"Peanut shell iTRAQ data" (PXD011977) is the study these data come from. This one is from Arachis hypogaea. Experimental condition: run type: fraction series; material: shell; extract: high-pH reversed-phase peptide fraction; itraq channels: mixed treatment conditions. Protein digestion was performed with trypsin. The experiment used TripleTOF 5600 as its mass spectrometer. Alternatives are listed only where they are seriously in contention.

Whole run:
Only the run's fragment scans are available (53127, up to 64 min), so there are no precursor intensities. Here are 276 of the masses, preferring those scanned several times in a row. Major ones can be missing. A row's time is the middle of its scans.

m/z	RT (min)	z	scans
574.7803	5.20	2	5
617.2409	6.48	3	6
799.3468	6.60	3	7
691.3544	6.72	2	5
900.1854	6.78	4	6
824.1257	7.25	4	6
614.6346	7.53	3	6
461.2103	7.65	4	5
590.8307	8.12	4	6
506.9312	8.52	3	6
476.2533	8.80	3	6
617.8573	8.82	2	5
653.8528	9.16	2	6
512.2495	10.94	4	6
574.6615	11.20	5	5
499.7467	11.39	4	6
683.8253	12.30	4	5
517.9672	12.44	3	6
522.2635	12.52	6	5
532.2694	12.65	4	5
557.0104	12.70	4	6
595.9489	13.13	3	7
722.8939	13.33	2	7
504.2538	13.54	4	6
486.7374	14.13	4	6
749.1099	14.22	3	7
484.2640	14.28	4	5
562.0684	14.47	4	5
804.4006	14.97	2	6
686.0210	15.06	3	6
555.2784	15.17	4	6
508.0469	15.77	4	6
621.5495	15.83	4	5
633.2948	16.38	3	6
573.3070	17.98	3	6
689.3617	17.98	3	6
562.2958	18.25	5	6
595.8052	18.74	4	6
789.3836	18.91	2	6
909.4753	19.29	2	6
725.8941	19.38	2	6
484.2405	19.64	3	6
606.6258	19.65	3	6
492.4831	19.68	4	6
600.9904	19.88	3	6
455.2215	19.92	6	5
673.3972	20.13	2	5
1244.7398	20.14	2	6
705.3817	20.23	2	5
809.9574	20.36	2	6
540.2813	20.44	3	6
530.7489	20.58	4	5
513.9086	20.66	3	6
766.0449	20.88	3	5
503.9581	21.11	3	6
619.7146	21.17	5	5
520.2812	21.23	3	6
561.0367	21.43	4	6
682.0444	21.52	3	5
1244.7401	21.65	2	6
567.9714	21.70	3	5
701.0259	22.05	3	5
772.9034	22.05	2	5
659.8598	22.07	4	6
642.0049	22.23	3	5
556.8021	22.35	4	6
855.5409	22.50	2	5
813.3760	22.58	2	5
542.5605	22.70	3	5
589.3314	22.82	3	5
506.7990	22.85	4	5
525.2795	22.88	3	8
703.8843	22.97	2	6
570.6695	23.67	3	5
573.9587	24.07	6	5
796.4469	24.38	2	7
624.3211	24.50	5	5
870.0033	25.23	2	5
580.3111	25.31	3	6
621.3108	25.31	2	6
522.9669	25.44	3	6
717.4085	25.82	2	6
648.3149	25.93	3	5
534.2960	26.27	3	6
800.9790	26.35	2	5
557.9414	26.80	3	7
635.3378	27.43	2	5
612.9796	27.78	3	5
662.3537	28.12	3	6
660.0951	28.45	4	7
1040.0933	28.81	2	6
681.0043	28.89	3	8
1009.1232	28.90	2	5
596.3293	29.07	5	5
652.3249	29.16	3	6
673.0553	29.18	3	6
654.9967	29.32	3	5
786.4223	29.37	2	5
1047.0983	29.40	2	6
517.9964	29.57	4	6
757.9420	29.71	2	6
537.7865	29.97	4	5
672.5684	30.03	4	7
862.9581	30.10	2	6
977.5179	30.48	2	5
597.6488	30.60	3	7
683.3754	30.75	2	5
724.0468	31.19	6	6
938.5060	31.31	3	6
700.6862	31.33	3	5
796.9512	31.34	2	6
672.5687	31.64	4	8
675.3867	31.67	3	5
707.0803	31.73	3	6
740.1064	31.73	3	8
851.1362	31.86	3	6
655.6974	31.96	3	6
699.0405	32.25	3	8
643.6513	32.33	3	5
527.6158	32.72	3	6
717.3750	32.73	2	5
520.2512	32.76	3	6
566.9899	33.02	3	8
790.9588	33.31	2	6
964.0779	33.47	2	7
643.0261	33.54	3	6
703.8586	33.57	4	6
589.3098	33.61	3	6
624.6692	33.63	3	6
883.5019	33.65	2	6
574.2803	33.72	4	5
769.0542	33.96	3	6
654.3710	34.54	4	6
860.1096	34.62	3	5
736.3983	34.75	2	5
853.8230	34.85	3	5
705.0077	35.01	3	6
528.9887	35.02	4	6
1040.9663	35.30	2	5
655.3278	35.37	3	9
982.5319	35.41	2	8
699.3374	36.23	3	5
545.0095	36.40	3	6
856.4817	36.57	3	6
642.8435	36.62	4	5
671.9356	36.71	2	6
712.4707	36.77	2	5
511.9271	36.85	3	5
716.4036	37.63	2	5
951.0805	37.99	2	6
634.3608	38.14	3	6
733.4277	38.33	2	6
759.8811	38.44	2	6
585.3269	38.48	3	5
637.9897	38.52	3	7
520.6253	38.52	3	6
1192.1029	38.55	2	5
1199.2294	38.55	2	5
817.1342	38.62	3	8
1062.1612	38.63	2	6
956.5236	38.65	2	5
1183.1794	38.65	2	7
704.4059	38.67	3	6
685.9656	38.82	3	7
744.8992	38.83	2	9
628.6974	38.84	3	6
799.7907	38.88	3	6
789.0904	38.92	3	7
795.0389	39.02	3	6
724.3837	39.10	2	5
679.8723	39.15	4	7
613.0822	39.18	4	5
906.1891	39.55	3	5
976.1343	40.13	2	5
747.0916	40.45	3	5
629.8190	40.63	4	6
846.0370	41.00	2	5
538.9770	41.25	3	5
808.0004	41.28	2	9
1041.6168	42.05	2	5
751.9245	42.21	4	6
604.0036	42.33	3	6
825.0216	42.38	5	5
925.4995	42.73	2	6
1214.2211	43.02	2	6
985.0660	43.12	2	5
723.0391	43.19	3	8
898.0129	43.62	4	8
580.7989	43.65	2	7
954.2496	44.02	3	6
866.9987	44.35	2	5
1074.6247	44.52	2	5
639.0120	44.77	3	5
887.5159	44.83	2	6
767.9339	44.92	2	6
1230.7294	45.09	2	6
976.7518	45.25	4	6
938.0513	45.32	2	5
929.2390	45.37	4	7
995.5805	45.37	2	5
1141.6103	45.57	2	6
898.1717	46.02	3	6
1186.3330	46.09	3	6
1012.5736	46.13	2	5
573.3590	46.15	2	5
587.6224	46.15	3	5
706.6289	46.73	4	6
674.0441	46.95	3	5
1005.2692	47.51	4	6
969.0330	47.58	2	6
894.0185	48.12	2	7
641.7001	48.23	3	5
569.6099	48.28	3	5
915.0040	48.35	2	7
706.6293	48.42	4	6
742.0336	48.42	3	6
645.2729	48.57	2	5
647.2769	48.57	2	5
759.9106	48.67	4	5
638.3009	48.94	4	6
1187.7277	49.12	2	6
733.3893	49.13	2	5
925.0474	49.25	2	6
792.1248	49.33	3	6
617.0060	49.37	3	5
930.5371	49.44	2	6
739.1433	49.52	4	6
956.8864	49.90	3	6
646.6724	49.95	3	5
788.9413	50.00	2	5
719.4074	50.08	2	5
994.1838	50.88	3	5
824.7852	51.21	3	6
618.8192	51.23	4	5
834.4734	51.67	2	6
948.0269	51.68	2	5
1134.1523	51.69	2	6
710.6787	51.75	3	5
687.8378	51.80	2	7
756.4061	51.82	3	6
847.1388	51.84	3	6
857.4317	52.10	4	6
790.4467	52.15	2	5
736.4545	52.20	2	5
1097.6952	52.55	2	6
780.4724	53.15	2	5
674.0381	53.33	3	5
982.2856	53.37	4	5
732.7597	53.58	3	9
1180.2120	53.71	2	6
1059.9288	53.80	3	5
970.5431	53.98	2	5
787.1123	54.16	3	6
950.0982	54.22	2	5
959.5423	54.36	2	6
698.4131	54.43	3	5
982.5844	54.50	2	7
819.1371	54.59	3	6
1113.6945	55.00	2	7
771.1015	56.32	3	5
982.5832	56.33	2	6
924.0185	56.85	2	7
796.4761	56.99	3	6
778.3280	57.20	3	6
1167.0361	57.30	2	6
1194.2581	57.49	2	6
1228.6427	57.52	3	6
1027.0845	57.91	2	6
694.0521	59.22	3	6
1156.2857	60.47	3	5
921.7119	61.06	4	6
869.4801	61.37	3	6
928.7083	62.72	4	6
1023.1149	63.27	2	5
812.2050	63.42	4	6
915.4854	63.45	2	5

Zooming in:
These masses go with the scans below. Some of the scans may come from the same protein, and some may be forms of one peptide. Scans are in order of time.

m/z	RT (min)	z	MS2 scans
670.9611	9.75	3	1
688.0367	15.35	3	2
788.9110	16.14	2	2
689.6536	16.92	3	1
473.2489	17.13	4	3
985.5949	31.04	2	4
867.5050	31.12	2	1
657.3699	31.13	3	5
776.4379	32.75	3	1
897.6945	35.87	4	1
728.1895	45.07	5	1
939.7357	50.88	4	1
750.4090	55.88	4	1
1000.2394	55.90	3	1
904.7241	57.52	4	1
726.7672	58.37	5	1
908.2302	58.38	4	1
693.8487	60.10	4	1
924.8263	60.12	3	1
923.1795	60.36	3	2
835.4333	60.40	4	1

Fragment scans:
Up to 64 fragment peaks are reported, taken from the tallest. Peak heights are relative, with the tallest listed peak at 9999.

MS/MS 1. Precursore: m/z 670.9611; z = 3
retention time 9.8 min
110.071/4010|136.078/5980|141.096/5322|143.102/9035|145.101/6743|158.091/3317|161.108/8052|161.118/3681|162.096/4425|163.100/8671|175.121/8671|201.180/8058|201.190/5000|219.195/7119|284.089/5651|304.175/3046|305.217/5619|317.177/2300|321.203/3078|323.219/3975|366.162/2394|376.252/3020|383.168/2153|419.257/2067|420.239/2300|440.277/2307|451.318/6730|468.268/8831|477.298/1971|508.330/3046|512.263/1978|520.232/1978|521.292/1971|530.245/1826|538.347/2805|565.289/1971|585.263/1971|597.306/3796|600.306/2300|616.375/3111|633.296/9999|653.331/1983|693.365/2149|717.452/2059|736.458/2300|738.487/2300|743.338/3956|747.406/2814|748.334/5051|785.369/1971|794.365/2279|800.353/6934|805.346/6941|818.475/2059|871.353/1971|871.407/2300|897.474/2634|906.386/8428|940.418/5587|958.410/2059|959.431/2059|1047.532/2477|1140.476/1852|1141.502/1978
Peak annotations: y1 = 175.121, y5 = 633.296, y6 = 748.334, y7 = 805.346, y8 = 906.386, y10 = 1140.476, b1 = 468.268, b3 = 743.338, b4 = 800.353, b5 = 871.407, b6 = 958.410, y1-NH3 = 158.091, b6-H2O = 940.418, a1 = 440.277, a2 = 600.306, immonium Y = 136.078
Proposed peptide: (itraq8)-YC(cam)DGASFTGDSQNER [0.99]

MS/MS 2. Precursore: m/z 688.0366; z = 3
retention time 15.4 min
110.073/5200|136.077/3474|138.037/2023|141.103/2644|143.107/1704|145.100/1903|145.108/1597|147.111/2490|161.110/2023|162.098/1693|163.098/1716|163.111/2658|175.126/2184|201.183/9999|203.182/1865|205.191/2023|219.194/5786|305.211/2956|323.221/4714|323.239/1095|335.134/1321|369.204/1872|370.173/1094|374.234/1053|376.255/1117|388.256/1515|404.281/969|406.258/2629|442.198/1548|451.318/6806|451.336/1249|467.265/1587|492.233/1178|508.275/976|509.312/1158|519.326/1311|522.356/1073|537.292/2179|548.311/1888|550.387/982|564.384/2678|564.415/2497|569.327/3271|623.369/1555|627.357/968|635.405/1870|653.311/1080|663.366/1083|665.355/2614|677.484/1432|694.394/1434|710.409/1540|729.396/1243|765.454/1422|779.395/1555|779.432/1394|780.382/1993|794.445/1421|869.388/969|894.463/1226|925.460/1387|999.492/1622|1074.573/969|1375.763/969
Peak annotations: y1 = 451.318, y3 = 677.484, b1 = 406.258, b2 = 537.292, b3 = 665.355, b4 = 779.395, b6 = 999.492, a2 = 509.312, immonium Y = 136.077, tag ion = 305.211
Proposed peptide: (itraq8)-TMQNYGGSQNILK(itraq8) [0.99]

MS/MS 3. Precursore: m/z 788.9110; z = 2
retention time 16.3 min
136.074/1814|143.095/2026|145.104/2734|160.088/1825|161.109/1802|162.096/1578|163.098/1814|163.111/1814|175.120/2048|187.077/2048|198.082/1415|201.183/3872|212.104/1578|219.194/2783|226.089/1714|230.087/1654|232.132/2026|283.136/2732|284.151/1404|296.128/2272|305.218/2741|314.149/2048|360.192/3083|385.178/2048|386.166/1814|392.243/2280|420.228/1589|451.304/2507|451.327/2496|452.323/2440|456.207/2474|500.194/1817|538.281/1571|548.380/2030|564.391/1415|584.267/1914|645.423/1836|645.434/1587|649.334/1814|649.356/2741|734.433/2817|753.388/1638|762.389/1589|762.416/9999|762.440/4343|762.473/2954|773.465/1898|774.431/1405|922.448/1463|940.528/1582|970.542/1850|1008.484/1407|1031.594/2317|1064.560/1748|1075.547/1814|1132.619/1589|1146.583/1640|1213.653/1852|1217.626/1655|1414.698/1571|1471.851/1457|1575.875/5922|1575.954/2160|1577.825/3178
Peak annotations: y2 = 232.132, y3 = 360.192, b1 = 392.243, b4 = 649.356, b5 = 762.440, b8 = 1075.547, b9 = 1146.583, b10 = 1217.626, a5 = 734.433
Proposed peptide: (itraq8)-SAGELPTDAAQNV [0.90]

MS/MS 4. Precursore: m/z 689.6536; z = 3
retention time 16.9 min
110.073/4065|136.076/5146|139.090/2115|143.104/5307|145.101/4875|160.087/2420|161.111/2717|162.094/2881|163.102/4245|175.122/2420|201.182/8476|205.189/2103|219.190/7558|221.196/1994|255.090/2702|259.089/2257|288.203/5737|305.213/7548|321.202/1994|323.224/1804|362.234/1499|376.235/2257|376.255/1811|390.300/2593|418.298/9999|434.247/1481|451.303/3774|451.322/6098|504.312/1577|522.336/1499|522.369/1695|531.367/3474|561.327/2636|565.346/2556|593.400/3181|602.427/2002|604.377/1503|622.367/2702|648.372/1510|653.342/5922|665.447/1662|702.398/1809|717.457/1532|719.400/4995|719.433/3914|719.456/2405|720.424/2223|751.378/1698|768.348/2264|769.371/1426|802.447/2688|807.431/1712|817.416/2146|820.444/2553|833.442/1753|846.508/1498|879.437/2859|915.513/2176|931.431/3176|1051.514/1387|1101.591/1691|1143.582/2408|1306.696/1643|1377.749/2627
Peak annotations: y1 = 175.122, y2 = 288.203, y6 = 768.348, y7 = 931.431, b1 = 418.298, a1 = 390.300, immonium Y = 136.076, tag ion = 305.213
Proposed peptide: (itraq8)-IM(ox)GEQEQYDSYDIR [0.90]

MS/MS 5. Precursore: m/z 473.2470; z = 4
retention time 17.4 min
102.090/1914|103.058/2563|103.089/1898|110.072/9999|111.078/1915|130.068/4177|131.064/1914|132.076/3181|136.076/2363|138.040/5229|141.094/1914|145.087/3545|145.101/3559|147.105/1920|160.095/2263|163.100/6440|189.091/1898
Peak annotations: no ion series assigned
Proposed peptide: unassigned

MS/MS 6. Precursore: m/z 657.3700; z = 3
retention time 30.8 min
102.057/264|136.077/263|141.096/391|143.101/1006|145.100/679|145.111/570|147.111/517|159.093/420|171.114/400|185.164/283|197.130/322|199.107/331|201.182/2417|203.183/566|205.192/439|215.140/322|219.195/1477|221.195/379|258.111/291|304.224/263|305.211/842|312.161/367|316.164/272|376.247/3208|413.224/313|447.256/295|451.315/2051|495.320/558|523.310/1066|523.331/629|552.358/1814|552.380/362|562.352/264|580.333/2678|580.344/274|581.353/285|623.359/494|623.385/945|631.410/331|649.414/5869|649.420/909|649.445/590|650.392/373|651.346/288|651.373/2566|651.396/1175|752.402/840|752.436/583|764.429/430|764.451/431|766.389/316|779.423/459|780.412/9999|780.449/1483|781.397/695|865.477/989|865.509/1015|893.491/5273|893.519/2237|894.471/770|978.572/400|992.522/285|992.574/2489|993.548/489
Peak annotations: y1 = 451.315, y2 = 552.358, y3 = 649.420, y4 = 764.451, y5 = 865.509, y6 = 978.572, b1 = 376.247, b2 = 523.310, b3 = 580.344, b4 = 651.373, b5 = 780.412, b6 = 893.491, b7 = 992.574, y3-H2O = 631.410, a2 = 495.320, int. PT = 199.107, tag ion = 305.211
Proposed peptide: (itraq8)-AFGAELVLTDPTK(itraq8) [0.99]

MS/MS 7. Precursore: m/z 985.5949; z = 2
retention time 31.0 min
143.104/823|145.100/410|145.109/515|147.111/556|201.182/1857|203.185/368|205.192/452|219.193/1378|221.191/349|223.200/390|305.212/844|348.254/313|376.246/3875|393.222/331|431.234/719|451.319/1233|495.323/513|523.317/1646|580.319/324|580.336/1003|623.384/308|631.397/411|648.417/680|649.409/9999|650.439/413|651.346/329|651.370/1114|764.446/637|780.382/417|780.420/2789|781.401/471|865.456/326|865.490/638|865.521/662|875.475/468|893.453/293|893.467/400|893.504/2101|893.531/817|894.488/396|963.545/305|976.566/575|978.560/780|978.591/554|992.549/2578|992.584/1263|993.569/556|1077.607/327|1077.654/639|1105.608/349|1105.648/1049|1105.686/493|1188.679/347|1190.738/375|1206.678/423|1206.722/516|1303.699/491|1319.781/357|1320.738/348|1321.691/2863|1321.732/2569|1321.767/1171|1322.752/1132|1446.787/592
Same neutral mass as scan 6, in a different charge state and at about the same time. Shared peaks include scan 6's b5, b6, b7, y1, y3, y4, y5 and y6.
Peak annotations: y1 = 451.319, y3 = 649.409, y4 = 764.446, y5 = 865.490, y6 = 978.591, y7 = 1077.654, y8 = 1190.738, y9 = 1319.781, b1 = 376.246, b2 = 523.317, b3 = 580.336, b4 = 651.370, b5 = 780.420, b6 = 893.504, b7 = 992.584, b8 = 1105.648, b9 = 1206.722, b10 = 1321.732, y3-H2O = 631.397, b9-H2O = 1188.679, b10-H2O = 1303.699, a1 = 348.254, a2 = 495.323, a4 = 623.384, p-H2O 2+ = 976.566, tag ion = 305.212
Proposed peptide: (itraq8)-AFGAELVLTDPTK(itraq8) [0.99]

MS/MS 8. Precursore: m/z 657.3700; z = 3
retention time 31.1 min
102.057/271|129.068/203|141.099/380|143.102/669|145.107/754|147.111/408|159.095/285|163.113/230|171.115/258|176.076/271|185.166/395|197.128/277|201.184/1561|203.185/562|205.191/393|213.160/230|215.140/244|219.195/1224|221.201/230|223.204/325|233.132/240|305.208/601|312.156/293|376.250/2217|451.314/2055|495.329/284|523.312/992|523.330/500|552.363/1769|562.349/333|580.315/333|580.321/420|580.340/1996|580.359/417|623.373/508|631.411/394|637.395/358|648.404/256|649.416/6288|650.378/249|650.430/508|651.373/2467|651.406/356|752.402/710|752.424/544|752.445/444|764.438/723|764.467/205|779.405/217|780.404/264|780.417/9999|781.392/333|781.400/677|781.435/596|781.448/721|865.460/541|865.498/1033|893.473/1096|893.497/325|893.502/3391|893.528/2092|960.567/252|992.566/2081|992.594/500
The same precursor as scan 6 and at about the same time. Recurring here: scan 6's b5, b6, b7, y1, y2, y3, y4 and y5.
Peak annotations: y1 = 451.314, y2 = 552.363, y3 = 649.416, y4 = 764.438, y5 = 865.498, b1 = 376.250, b2 = 523.312, b3 = 580.340, b4 = 651.373, b5 = 780.417, b6 = 893.502, b7 = 992.566, y3-H2O = 631.411, y6-H2O = 960.567, a2 = 495.329, a5 = 752.424, int. LV = 213.160
Proposed peptide: (itraq8)-AFGAELVLTDPTK(itraq8) [0.99]

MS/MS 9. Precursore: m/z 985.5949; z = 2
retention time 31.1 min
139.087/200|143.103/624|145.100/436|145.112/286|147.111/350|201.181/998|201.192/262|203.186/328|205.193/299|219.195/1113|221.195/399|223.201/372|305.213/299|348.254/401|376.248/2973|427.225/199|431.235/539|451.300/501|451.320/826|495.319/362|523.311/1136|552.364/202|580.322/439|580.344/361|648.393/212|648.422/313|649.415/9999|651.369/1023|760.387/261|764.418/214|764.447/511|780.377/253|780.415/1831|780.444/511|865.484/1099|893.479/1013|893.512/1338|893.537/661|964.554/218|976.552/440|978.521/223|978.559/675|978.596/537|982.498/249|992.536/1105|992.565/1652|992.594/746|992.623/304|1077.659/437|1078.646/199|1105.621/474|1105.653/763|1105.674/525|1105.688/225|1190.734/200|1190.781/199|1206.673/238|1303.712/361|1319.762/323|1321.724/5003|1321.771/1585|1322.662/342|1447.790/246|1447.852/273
The same precursor as scan 7 and at about the same time. The peaks in common include scan 7's y1, y3, y4, y5, y6, y7, y8 and y9.
Peak annotations: y1 = 451.320, y2 = 552.364, y3 = 649.415, y4 = 764.447, y5 = 865.484, y6 = 978.596, y7 = 1077.659, y8 = 1190.734, y9 = 1319.762, y11 = 1447.852, b1 = 376.248, b2 = 523.311, b3 = 580.344, b4 = 651.369, b5 = 780.415, b6 = 893.512, b7 = 992.565, b8 = 1105.653, b10 = 1321.724, b10-H2O = 1303.712, a1 = 348.254, a2 = 495.319, p-H2O 2+ = 976.552, tag ion = 305.213
Proposed peptide: (itraq8)-AFGAELVLTDPTK(itraq8) [0.99]

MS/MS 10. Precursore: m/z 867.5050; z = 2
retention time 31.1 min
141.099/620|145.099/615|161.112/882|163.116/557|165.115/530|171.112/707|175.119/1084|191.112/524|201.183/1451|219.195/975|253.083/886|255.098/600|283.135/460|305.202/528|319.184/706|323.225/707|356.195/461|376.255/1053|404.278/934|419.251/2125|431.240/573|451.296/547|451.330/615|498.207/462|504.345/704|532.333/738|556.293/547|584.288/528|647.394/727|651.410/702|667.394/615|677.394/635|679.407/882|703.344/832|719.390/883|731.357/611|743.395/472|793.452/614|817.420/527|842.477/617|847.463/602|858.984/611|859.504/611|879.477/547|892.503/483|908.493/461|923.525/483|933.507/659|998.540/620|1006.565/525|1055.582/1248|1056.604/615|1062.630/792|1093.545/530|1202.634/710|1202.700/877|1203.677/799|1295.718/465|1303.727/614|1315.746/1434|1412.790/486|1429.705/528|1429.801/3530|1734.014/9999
Peak annotations: y1 = 175.119, y4 = 431.240, y8 = 842.477, y11 = 1055.582, y13 = 1315.746, b1 = 419.251, b2 = 532.333, b3 = 679.407, b5 = 793.452, b6 = 892.503, b8 = 1062.630, b4-NH3 = 719.390, a2 = 504.345, a3 = 651.410, p-NH3 2+ = 858.984
Proposed peptide: (itraq8)-NLFGGVVALQGAQR [0.99]

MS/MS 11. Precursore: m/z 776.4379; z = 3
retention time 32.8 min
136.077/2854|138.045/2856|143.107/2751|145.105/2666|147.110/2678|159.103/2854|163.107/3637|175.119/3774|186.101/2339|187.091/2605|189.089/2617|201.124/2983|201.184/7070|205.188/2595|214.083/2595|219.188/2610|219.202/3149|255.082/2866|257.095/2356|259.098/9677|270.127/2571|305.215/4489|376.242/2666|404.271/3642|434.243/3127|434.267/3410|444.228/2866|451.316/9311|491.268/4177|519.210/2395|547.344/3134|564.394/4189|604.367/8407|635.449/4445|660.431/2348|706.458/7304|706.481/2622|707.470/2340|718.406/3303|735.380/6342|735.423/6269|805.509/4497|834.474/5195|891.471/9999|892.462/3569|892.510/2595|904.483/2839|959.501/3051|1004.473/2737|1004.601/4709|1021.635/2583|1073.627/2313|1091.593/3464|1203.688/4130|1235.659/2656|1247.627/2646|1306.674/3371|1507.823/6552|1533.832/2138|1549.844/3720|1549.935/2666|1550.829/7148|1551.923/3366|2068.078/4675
Peak annotations: y1 = 451.316, y2 = 564.394, y3 = 635.449, y4 = 706.481, y7 = 1021.635, b2 = 491.268, b3 = 604.367, b5 = 834.474, b8 = 1091.593, b10 = 1235.659, b11 = 1306.674, y7-NH3 = 1004.601
Proposed peptide: (itraq8)-EGLMVGISSGAN(deam)TVAALK(itraq8) [0.75] / (itraq8)-EGLMVGISSGANTVAALK(itraq8) at M+1 [0.15]
The 1 Da shift has two readings: isotope or deamidation.

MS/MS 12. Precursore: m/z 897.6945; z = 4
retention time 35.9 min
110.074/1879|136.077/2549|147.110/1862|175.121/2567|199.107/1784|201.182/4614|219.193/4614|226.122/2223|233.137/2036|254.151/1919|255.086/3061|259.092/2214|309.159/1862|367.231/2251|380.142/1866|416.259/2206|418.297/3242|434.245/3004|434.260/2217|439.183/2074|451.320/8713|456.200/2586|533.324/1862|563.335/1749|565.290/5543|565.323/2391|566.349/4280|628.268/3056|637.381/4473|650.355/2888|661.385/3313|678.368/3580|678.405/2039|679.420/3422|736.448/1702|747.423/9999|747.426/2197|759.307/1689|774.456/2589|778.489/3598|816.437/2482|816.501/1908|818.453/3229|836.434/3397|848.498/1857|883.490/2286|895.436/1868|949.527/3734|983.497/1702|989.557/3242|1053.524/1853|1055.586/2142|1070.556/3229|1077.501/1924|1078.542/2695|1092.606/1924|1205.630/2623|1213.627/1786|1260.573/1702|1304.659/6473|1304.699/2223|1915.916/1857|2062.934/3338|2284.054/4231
Peak annotations: y1 = 175.121, y5 = 563.335, y6 = 650.355, y7 = 747.423, y9 = 949.527, y10 = 1078.542, y12 = 1304.659, y18 = 2062.934, b1 = 434.260, b2 = 565.290, b3 = 678.368, b5 = 836.434, b7 = 1070.556, b17 = 2284.054, b5-H2O = 818.453, immonium H = 110.074, immonium Y = 136.077
Proposed peptide: (itraq8)-EMIGTFSPQTEPYTHEMPEETTPSGIFAR [0.90]

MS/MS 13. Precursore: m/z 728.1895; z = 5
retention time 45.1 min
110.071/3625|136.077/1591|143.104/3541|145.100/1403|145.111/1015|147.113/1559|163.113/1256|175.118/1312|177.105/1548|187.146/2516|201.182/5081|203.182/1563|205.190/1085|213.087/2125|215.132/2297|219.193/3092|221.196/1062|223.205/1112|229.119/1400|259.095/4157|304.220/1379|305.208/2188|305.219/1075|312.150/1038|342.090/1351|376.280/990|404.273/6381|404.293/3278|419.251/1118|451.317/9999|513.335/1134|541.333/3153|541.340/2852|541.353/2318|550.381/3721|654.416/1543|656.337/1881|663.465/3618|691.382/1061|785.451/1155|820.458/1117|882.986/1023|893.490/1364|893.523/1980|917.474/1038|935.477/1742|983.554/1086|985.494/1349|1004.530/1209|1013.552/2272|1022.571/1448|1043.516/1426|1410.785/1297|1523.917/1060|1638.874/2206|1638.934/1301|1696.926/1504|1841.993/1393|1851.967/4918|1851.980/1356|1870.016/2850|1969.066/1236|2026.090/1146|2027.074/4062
Peak annotations: no ion series assigned
Proposed peptide: unassigned

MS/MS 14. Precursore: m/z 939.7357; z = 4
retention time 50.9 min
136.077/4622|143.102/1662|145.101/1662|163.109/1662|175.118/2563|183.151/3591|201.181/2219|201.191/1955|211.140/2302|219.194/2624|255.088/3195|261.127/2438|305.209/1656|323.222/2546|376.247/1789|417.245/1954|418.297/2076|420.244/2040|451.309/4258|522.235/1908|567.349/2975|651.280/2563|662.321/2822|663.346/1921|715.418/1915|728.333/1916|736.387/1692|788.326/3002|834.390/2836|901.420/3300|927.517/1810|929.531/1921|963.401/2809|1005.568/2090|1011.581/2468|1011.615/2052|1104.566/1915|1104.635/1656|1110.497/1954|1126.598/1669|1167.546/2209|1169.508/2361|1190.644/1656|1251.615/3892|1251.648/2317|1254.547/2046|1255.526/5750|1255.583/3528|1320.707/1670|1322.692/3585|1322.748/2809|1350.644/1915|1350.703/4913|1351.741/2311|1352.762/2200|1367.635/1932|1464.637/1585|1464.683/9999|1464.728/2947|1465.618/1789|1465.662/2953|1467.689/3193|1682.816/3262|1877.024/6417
Peak annotations: y1 = 175.118, y4 = 522.235, y5 = 651.280, y6 = 788.326, y7 = 901.420, y19 2+ = 1110.497, b1 = 420.244, b6 = 927.517
Proposed peptide: (itraq8)-DIVASHLVSGRPVDDEGVEDAFELLHEMSER [0.90]

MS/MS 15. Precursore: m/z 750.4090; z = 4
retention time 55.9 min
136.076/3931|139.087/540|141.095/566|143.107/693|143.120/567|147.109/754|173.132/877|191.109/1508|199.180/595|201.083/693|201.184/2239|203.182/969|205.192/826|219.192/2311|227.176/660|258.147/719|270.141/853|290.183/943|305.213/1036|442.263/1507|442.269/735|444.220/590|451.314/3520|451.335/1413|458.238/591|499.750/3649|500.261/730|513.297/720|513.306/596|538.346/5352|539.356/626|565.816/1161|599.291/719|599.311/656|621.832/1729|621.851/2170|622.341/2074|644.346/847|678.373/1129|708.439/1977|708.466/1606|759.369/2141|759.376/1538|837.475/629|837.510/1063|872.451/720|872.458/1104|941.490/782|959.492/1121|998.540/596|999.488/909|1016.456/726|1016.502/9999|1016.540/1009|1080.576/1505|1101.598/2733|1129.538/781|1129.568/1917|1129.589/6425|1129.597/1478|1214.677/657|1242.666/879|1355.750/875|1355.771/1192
Peak annotations: y1 = 451.314, y2 = 538.346, y4 = 708.466, y5 = 837.510, y8 = 1080.576, y21 4+ = 622.341, b1 = 442.269, b2 = 513.306, b3 = 644.346, b4 = 759.376, b5 = 872.458, b6 = 959.492, b7 = 1016.502, b8 = 1129.597, b9 = 1242.666, b9 2+ = 621.851, b10 = 1355.771, b6-H2O = 941.490, b7-H2O 2+ = 499.750, a8 = 1101.598, a9 = 1214.677, int. LL-CO = 199.180, int. LL = 227.176, immonium Y = 136.076, tag ion = 305.213
Proposed peptide: (itraq8)-HAMDLSGLLLLYSSLGDAEGISK(itraq8) [0.99]

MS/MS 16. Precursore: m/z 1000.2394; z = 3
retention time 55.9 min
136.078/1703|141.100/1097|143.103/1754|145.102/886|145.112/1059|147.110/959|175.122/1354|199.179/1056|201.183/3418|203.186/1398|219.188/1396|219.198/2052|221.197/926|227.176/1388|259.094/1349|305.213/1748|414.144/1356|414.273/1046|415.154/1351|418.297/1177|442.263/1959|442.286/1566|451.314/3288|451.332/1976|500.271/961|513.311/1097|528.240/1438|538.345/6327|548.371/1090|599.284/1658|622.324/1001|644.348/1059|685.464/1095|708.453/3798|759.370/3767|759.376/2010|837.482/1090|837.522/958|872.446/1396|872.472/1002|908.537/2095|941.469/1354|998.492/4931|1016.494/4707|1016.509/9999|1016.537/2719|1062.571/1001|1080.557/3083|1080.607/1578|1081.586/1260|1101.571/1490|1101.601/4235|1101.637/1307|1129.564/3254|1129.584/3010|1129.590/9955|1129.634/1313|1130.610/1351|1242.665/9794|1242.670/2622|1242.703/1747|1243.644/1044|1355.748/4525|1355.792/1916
The same neutral mass as scan 15, in a different charge state and at about the same time. The peaks in common include scan 15's b5, b7, b8, b9, b10, y1, y2 and y4.
Peak annotations: y1 = 451.314, y2 = 538.345, y4 = 708.453, y5 = 837.482, y6 = 908.537, b2 = 513.311, b3 = 644.348, b4 = 759.376, b5 = 872.472, b7 = 1016.509, b8 = 1129.590, b9 = 1242.670, b10 = 1355.748, b18 2+ = 1081.586, y8-H2O = 1062.571, b6-H2O = 941.469, b7-H2O = 998.492, a1 = 414.273, a8 = 1101.601, int. LL-CO = 199.179, int. LL = 227.176, immonium Y = 136.078, tag ion = 305.213
Proposed peptide: (itraq8)-HAMDLSGLLLLYSSLGDAEGISK(itraq8) [0.99]

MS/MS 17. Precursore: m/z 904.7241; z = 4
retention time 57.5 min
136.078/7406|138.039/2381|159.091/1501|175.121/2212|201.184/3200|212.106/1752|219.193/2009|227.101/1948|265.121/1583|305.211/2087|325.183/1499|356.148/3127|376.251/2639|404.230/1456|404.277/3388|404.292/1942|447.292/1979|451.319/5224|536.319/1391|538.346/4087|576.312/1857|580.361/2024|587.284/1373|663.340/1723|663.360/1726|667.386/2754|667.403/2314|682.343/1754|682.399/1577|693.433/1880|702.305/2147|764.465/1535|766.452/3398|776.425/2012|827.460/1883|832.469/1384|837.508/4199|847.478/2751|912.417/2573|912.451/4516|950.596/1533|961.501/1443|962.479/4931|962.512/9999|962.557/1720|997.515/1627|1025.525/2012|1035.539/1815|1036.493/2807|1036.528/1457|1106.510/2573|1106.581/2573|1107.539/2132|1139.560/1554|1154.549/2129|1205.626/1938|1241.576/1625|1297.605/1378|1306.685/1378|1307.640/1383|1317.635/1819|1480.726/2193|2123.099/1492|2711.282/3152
Peak annotations: y1 = 451.319, y2 = 538.346, y3 = 667.386, y4 = 766.452, y5 = 837.508, y6 = 950.596, b1 = 376.251, b2 = 447.292, b4 = 663.360, b6 = 847.478, b7 = 962.512, b10 = 1317.635, b11 = 1480.726, y18-H2O 2+ = 1205.626, int. PEE = 356.148, int. PNLFD = 587.284, immonium Y = 136.078, immonium W = 159.091, tag ion = 305.211
Proposed peptide: (itraq8)-AAESLADPEEYPNLFDDWQVALAVESK(itraq8) [0.99]

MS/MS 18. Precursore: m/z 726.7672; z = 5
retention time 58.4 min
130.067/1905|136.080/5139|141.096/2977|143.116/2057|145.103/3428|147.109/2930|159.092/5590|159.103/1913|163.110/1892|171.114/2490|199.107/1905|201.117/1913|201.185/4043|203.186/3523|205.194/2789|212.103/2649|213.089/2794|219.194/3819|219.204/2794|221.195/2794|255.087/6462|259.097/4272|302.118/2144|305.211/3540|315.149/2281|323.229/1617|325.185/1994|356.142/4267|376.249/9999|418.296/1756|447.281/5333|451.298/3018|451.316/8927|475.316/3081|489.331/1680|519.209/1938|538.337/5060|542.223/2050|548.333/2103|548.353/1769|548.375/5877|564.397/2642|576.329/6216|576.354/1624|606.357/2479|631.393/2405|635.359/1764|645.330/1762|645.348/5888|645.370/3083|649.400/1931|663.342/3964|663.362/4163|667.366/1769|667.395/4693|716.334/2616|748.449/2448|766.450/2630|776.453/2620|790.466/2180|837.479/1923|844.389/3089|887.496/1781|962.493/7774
Peak annotations: y1 = 451.316, y3 = 667.395, y4 = 766.450, b1 = 376.249, b2 = 447.281, b3 = 576.329, b4 = 663.362, b5 = 776.453, b7 = 962.493, y4-H2O = 748.449, b4-H2O = 645.348, a3 = 548.333, int. PNL = 325.185, int. PEEY = 519.209, immonium W = 159.092, tag ion = 305.211
Proposed peptide: (itraq8)-AAESLADPEEYPNLFEDWQVALAVESK(itraq8) [0.90]

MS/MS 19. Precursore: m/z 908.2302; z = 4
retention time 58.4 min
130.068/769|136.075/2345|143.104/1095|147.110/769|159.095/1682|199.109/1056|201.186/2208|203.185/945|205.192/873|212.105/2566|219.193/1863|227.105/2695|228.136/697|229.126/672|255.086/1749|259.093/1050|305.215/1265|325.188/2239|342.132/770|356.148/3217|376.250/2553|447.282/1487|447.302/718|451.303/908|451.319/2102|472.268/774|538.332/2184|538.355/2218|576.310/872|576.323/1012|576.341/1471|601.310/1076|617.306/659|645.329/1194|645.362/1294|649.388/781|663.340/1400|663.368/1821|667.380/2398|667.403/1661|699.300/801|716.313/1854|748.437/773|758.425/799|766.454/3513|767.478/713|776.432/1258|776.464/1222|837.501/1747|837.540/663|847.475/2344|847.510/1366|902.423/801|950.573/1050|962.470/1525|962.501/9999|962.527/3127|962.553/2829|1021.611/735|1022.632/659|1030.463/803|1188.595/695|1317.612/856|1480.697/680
The same neutral mass as scan 18, at another charge and at about the same time. The peaks in common include that scan's b1, b2, b3, b4, b7, y1, y3 and y4.
Peak annotations: y1 = 451.319, y2 = 538.355, y3 = 667.380, y4 = 766.454, y5 = 837.501, y6 = 950.573, y7 = 1021.611, b1 = 376.250, b2 = 447.282, b3 = 576.323, b4 = 663.368, b5 = 776.432, b6 = 847.475, b7 = 962.501, b9 = 1188.595, b11 = 1480.697, y3-H2O = 649.388, y3-H2O 2+ = 325.188, y4-H2O = 748.437, b5-H2O = 758.425, immonium Y = 136.075
Proposed peptide: (itraq8)-AAESLADPEEYPNLFEDWQVALAVESK(itraq8) [0.99]

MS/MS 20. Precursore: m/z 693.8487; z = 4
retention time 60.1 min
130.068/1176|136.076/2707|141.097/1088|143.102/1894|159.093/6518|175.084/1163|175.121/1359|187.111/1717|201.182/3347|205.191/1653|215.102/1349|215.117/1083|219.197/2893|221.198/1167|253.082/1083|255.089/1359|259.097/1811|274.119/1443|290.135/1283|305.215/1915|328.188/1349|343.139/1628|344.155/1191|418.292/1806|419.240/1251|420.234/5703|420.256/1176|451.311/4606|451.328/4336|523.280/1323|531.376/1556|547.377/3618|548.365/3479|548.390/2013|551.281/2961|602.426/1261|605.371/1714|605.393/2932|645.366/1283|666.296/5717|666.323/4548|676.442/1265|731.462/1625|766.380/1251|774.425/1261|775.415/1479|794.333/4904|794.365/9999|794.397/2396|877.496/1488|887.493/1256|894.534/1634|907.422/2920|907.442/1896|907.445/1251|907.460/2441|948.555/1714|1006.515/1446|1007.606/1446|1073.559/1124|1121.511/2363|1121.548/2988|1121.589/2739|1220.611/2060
Peak annotations: y1 = 451.311, y2 = 548.365, y3 = 605.393, y4 = 676.442, y6 = 877.496, y7 = 948.555, b1 = 420.234, b2 = 551.281, b3 = 666.296, b4 = 794.365, b5 = 907.445, b6 = 1006.515, b7 = 1121.548, b8 = 1220.611, a2 = 523.280, int. LVD = 328.188, int. ASNA = 344.155, immonium W = 159.093
Proposed peptide: (itraq8)-DMDQLVDVISSWMASNAGPK(itraq8) [0.99]

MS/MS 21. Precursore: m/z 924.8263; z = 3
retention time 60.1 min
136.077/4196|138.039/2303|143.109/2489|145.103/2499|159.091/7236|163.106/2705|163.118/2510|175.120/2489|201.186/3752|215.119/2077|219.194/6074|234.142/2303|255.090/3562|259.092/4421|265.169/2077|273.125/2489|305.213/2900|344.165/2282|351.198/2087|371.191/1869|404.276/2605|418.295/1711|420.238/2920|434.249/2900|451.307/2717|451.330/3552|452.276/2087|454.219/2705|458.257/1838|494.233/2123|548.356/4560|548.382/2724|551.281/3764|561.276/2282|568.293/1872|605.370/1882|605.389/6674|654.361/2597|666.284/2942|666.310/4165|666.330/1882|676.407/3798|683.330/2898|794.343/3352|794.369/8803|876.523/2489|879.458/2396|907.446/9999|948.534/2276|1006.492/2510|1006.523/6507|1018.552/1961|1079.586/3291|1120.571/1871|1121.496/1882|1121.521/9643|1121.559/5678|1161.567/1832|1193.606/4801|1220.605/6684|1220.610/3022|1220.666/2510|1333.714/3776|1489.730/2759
The same neutral mass as scan 20, in a different charge state and at about the same time. Recurring here: that scan's b3, b4, b5, b6, b7, b8, y3 and y7.
Peak annotations: y3 = 605.389, y7 = 948.534, y8 = 1079.586, b1 = 420.238, b2 = 551.281, b3 = 666.310, b4 = 794.369, b5 = 907.446, b6 = 1006.523, b7 = 1121.559, b8 = 1220.610, b9 = 1333.714, b11-H2O = 1489.730, a5 = 879.458, immonium W = 159.091, tag ion = 305.213
Proposed peptide: (itraq8)-DMDQLVDVISSWMASNAGPK(itraq8) [0.99]

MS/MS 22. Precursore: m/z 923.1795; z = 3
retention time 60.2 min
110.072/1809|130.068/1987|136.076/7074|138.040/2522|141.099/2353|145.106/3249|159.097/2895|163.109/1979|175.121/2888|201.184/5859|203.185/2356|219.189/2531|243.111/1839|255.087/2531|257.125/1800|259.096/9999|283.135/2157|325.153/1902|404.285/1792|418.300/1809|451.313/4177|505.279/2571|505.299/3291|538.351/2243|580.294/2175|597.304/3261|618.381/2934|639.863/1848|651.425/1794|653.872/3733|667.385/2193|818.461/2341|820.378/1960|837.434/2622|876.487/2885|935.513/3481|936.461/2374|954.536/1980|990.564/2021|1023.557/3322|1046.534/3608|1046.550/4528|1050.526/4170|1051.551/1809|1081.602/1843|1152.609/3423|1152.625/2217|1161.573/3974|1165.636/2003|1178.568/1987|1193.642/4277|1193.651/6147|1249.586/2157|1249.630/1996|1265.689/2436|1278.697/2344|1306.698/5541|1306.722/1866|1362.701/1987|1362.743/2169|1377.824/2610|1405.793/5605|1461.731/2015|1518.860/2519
Peak annotations: y1 = 175.121, y7 = 936.461, y8 = 1050.526, y9 = 1178.568, y10 = 1249.630, y11 = 1362.701, b1 = 418.300, b4 = 818.461, b6 = 1046.550, b7 = 1193.642, b8 = 1306.722, b8 2+ = 653.872, b9 = 1405.793, b10 = 1518.860, y6-NH3 = 820.378, y9-NH3 = 1161.573, a7 = 1165.636, immonium Y = 136.076
Proposed peptide: (itraq8)-LRDEPMFLVLAQNVQEYLER [0.99]

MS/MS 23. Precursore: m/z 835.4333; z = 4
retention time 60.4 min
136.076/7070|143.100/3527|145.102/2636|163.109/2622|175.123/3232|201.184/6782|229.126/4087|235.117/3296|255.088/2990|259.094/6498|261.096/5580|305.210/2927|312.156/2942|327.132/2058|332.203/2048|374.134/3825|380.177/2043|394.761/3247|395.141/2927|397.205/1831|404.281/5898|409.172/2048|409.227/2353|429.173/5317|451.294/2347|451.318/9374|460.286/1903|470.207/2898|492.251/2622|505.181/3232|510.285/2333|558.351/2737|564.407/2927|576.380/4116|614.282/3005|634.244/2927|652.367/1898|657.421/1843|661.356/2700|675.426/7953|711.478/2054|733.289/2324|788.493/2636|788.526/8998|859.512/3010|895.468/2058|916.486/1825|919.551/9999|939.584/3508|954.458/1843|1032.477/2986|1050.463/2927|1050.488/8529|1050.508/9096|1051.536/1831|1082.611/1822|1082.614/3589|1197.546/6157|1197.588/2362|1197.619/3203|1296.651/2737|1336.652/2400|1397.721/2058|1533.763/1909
Peak annotations: y3 = 409.227, y4 = 510.285, y9 = 1050.488, y10 = 1197.546, y11 = 1296.651, b1 = 404.281, b4 = 675.426, b5 = 788.526, b6 = 919.551, b7 = 1082.614, y9-H2O = 1032.477, b3-H2O = 558.351, b4-H2O = 657.421, immonium Y = 136.076, tag ion = 305.210
Proposed peptide: (itraq8)-VATVLMYLTDVTSGGETVFPNAEETPHR [0.90]

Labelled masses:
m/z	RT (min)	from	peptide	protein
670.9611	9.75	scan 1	(itraq8)-YC(cam)DGASFTGDSQNER	Pectin acetylesterase (A0A445AYI6)
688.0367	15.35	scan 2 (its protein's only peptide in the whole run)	(itraq8)-TMQNYGGSQNILK(itraq8)	Nuclear pore complex protein NUP1 (A0A445C747) (rests on one peptide)
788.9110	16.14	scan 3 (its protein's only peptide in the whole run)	(itraq8)-SAGELPTDAAQNV	Rhomboid-like protein (A0A444XTM6) (rests on one peptide)
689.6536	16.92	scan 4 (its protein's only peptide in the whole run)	(itraq8)-IM(ox)GEQEQYDSYDIR	Conglutin (Q647G9) (rests on one peptide)
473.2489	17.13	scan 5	no label	-
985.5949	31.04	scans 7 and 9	(itraq8)-AFGAELVLTDPTK(itraq8)	Cysteine synthase (A0A445ABL5)
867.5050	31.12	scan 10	(itraq8)-NLFGGVVALQGAQR	Pectin acetylesterase (A0A445AYI6)
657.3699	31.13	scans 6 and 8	(itraq8)-AFGAELVLTDPTK(itraq8)	Cysteine synthase (A0A445ABL5)
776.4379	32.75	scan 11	(itraq8)-EGLMVGISSGAN(deam)TVAALK(itraq8) (uncertain)	Cysteine synthase (A0A445ABL5)
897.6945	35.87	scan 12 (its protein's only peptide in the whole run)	(itraq8)-EMIGTFSPQTEPYTHEMPEETTPSGIFAR	Rho GDP-dissociation inhibitor (A0A445DJH0) (rests on one peptide)
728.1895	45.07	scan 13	no label	-
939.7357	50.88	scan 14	(itraq8)-DIVASHLVSGRPVDDEGVEDAFELLHEMSER	a variant or close relative of Coatomer subunit beta' (A0A444XC74)
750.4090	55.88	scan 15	(itraq8)-HAMDLSGLLLLYSSLGDAEGISK(itraq8)	Coatomer subunit beta' (A0A444XC74)
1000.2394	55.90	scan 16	(itraq8)-HAMDLSGLLLLYSSLGDAEGISK(itraq8)	Coatomer subunit beta' (A0A444XC74)
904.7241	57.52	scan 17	(itraq8)-AAESLADPEEYPNLFDDWQVALAVESK(itraq8)	Coatomer subunit beta' (A0A444XC74)
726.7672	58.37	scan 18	(itraq8)-AAESLADPEEYPNLFEDWQVALAVESK(itraq8)	a variant or close relative of Coatomer subunit beta' (A0A444XC74)
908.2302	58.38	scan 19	(itraq8)-AAESLADPEEYPNLFEDWQVALAVESK(itraq8)	a variant or close relative of Coatomer subunit beta' (A0A444XC74)
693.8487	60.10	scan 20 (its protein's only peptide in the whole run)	(itraq8)-DMDQLVDVISSWMASNAGPK(itraq8)	Uncharacterized protein (A0A445ALZ0) (rests on one peptide)
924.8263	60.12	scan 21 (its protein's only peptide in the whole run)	(itraq8)-DMDQLVDVISSWMASNAGPK(itraq8)	Uncharacterized protein (A0A445ALZ0) (rests on one peptide)
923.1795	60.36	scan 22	(itraq8)-LRDEPMFLVLAQNVQEYLER	a variant or close relative of Eukaryotic translation initiation factor 3 subunit C (A0A444Z7Q6)
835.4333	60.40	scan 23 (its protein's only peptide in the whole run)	(itraq8)-VATVLMYLTDVTSGGETVFPNAEETPHR	procollagen-proline 4-dioxygenase (A0A445AX25) (rests on one peptide)

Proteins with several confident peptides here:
- Scans 1 and 10: 2 peptides of Pectin acetylesterase (Ahy_B01g056319, A0A445AYI6). These scans cover residues 147-161 and 242-255 of its 414 residues.
- Scans 6, 7, 8, 9 and 11: 2 peptides of Cysteine synthase (Ahy_B02g057294, A0A445ABL5). These scans cover residues 169-181 and 320-337 of its 382 residues.
- Scans 14, 15, 16, 17, 18 and 19: 4 peptides of Coatomer subunit beta' (Ahy_B09g094791, A0A444XC74) or of its close relatives.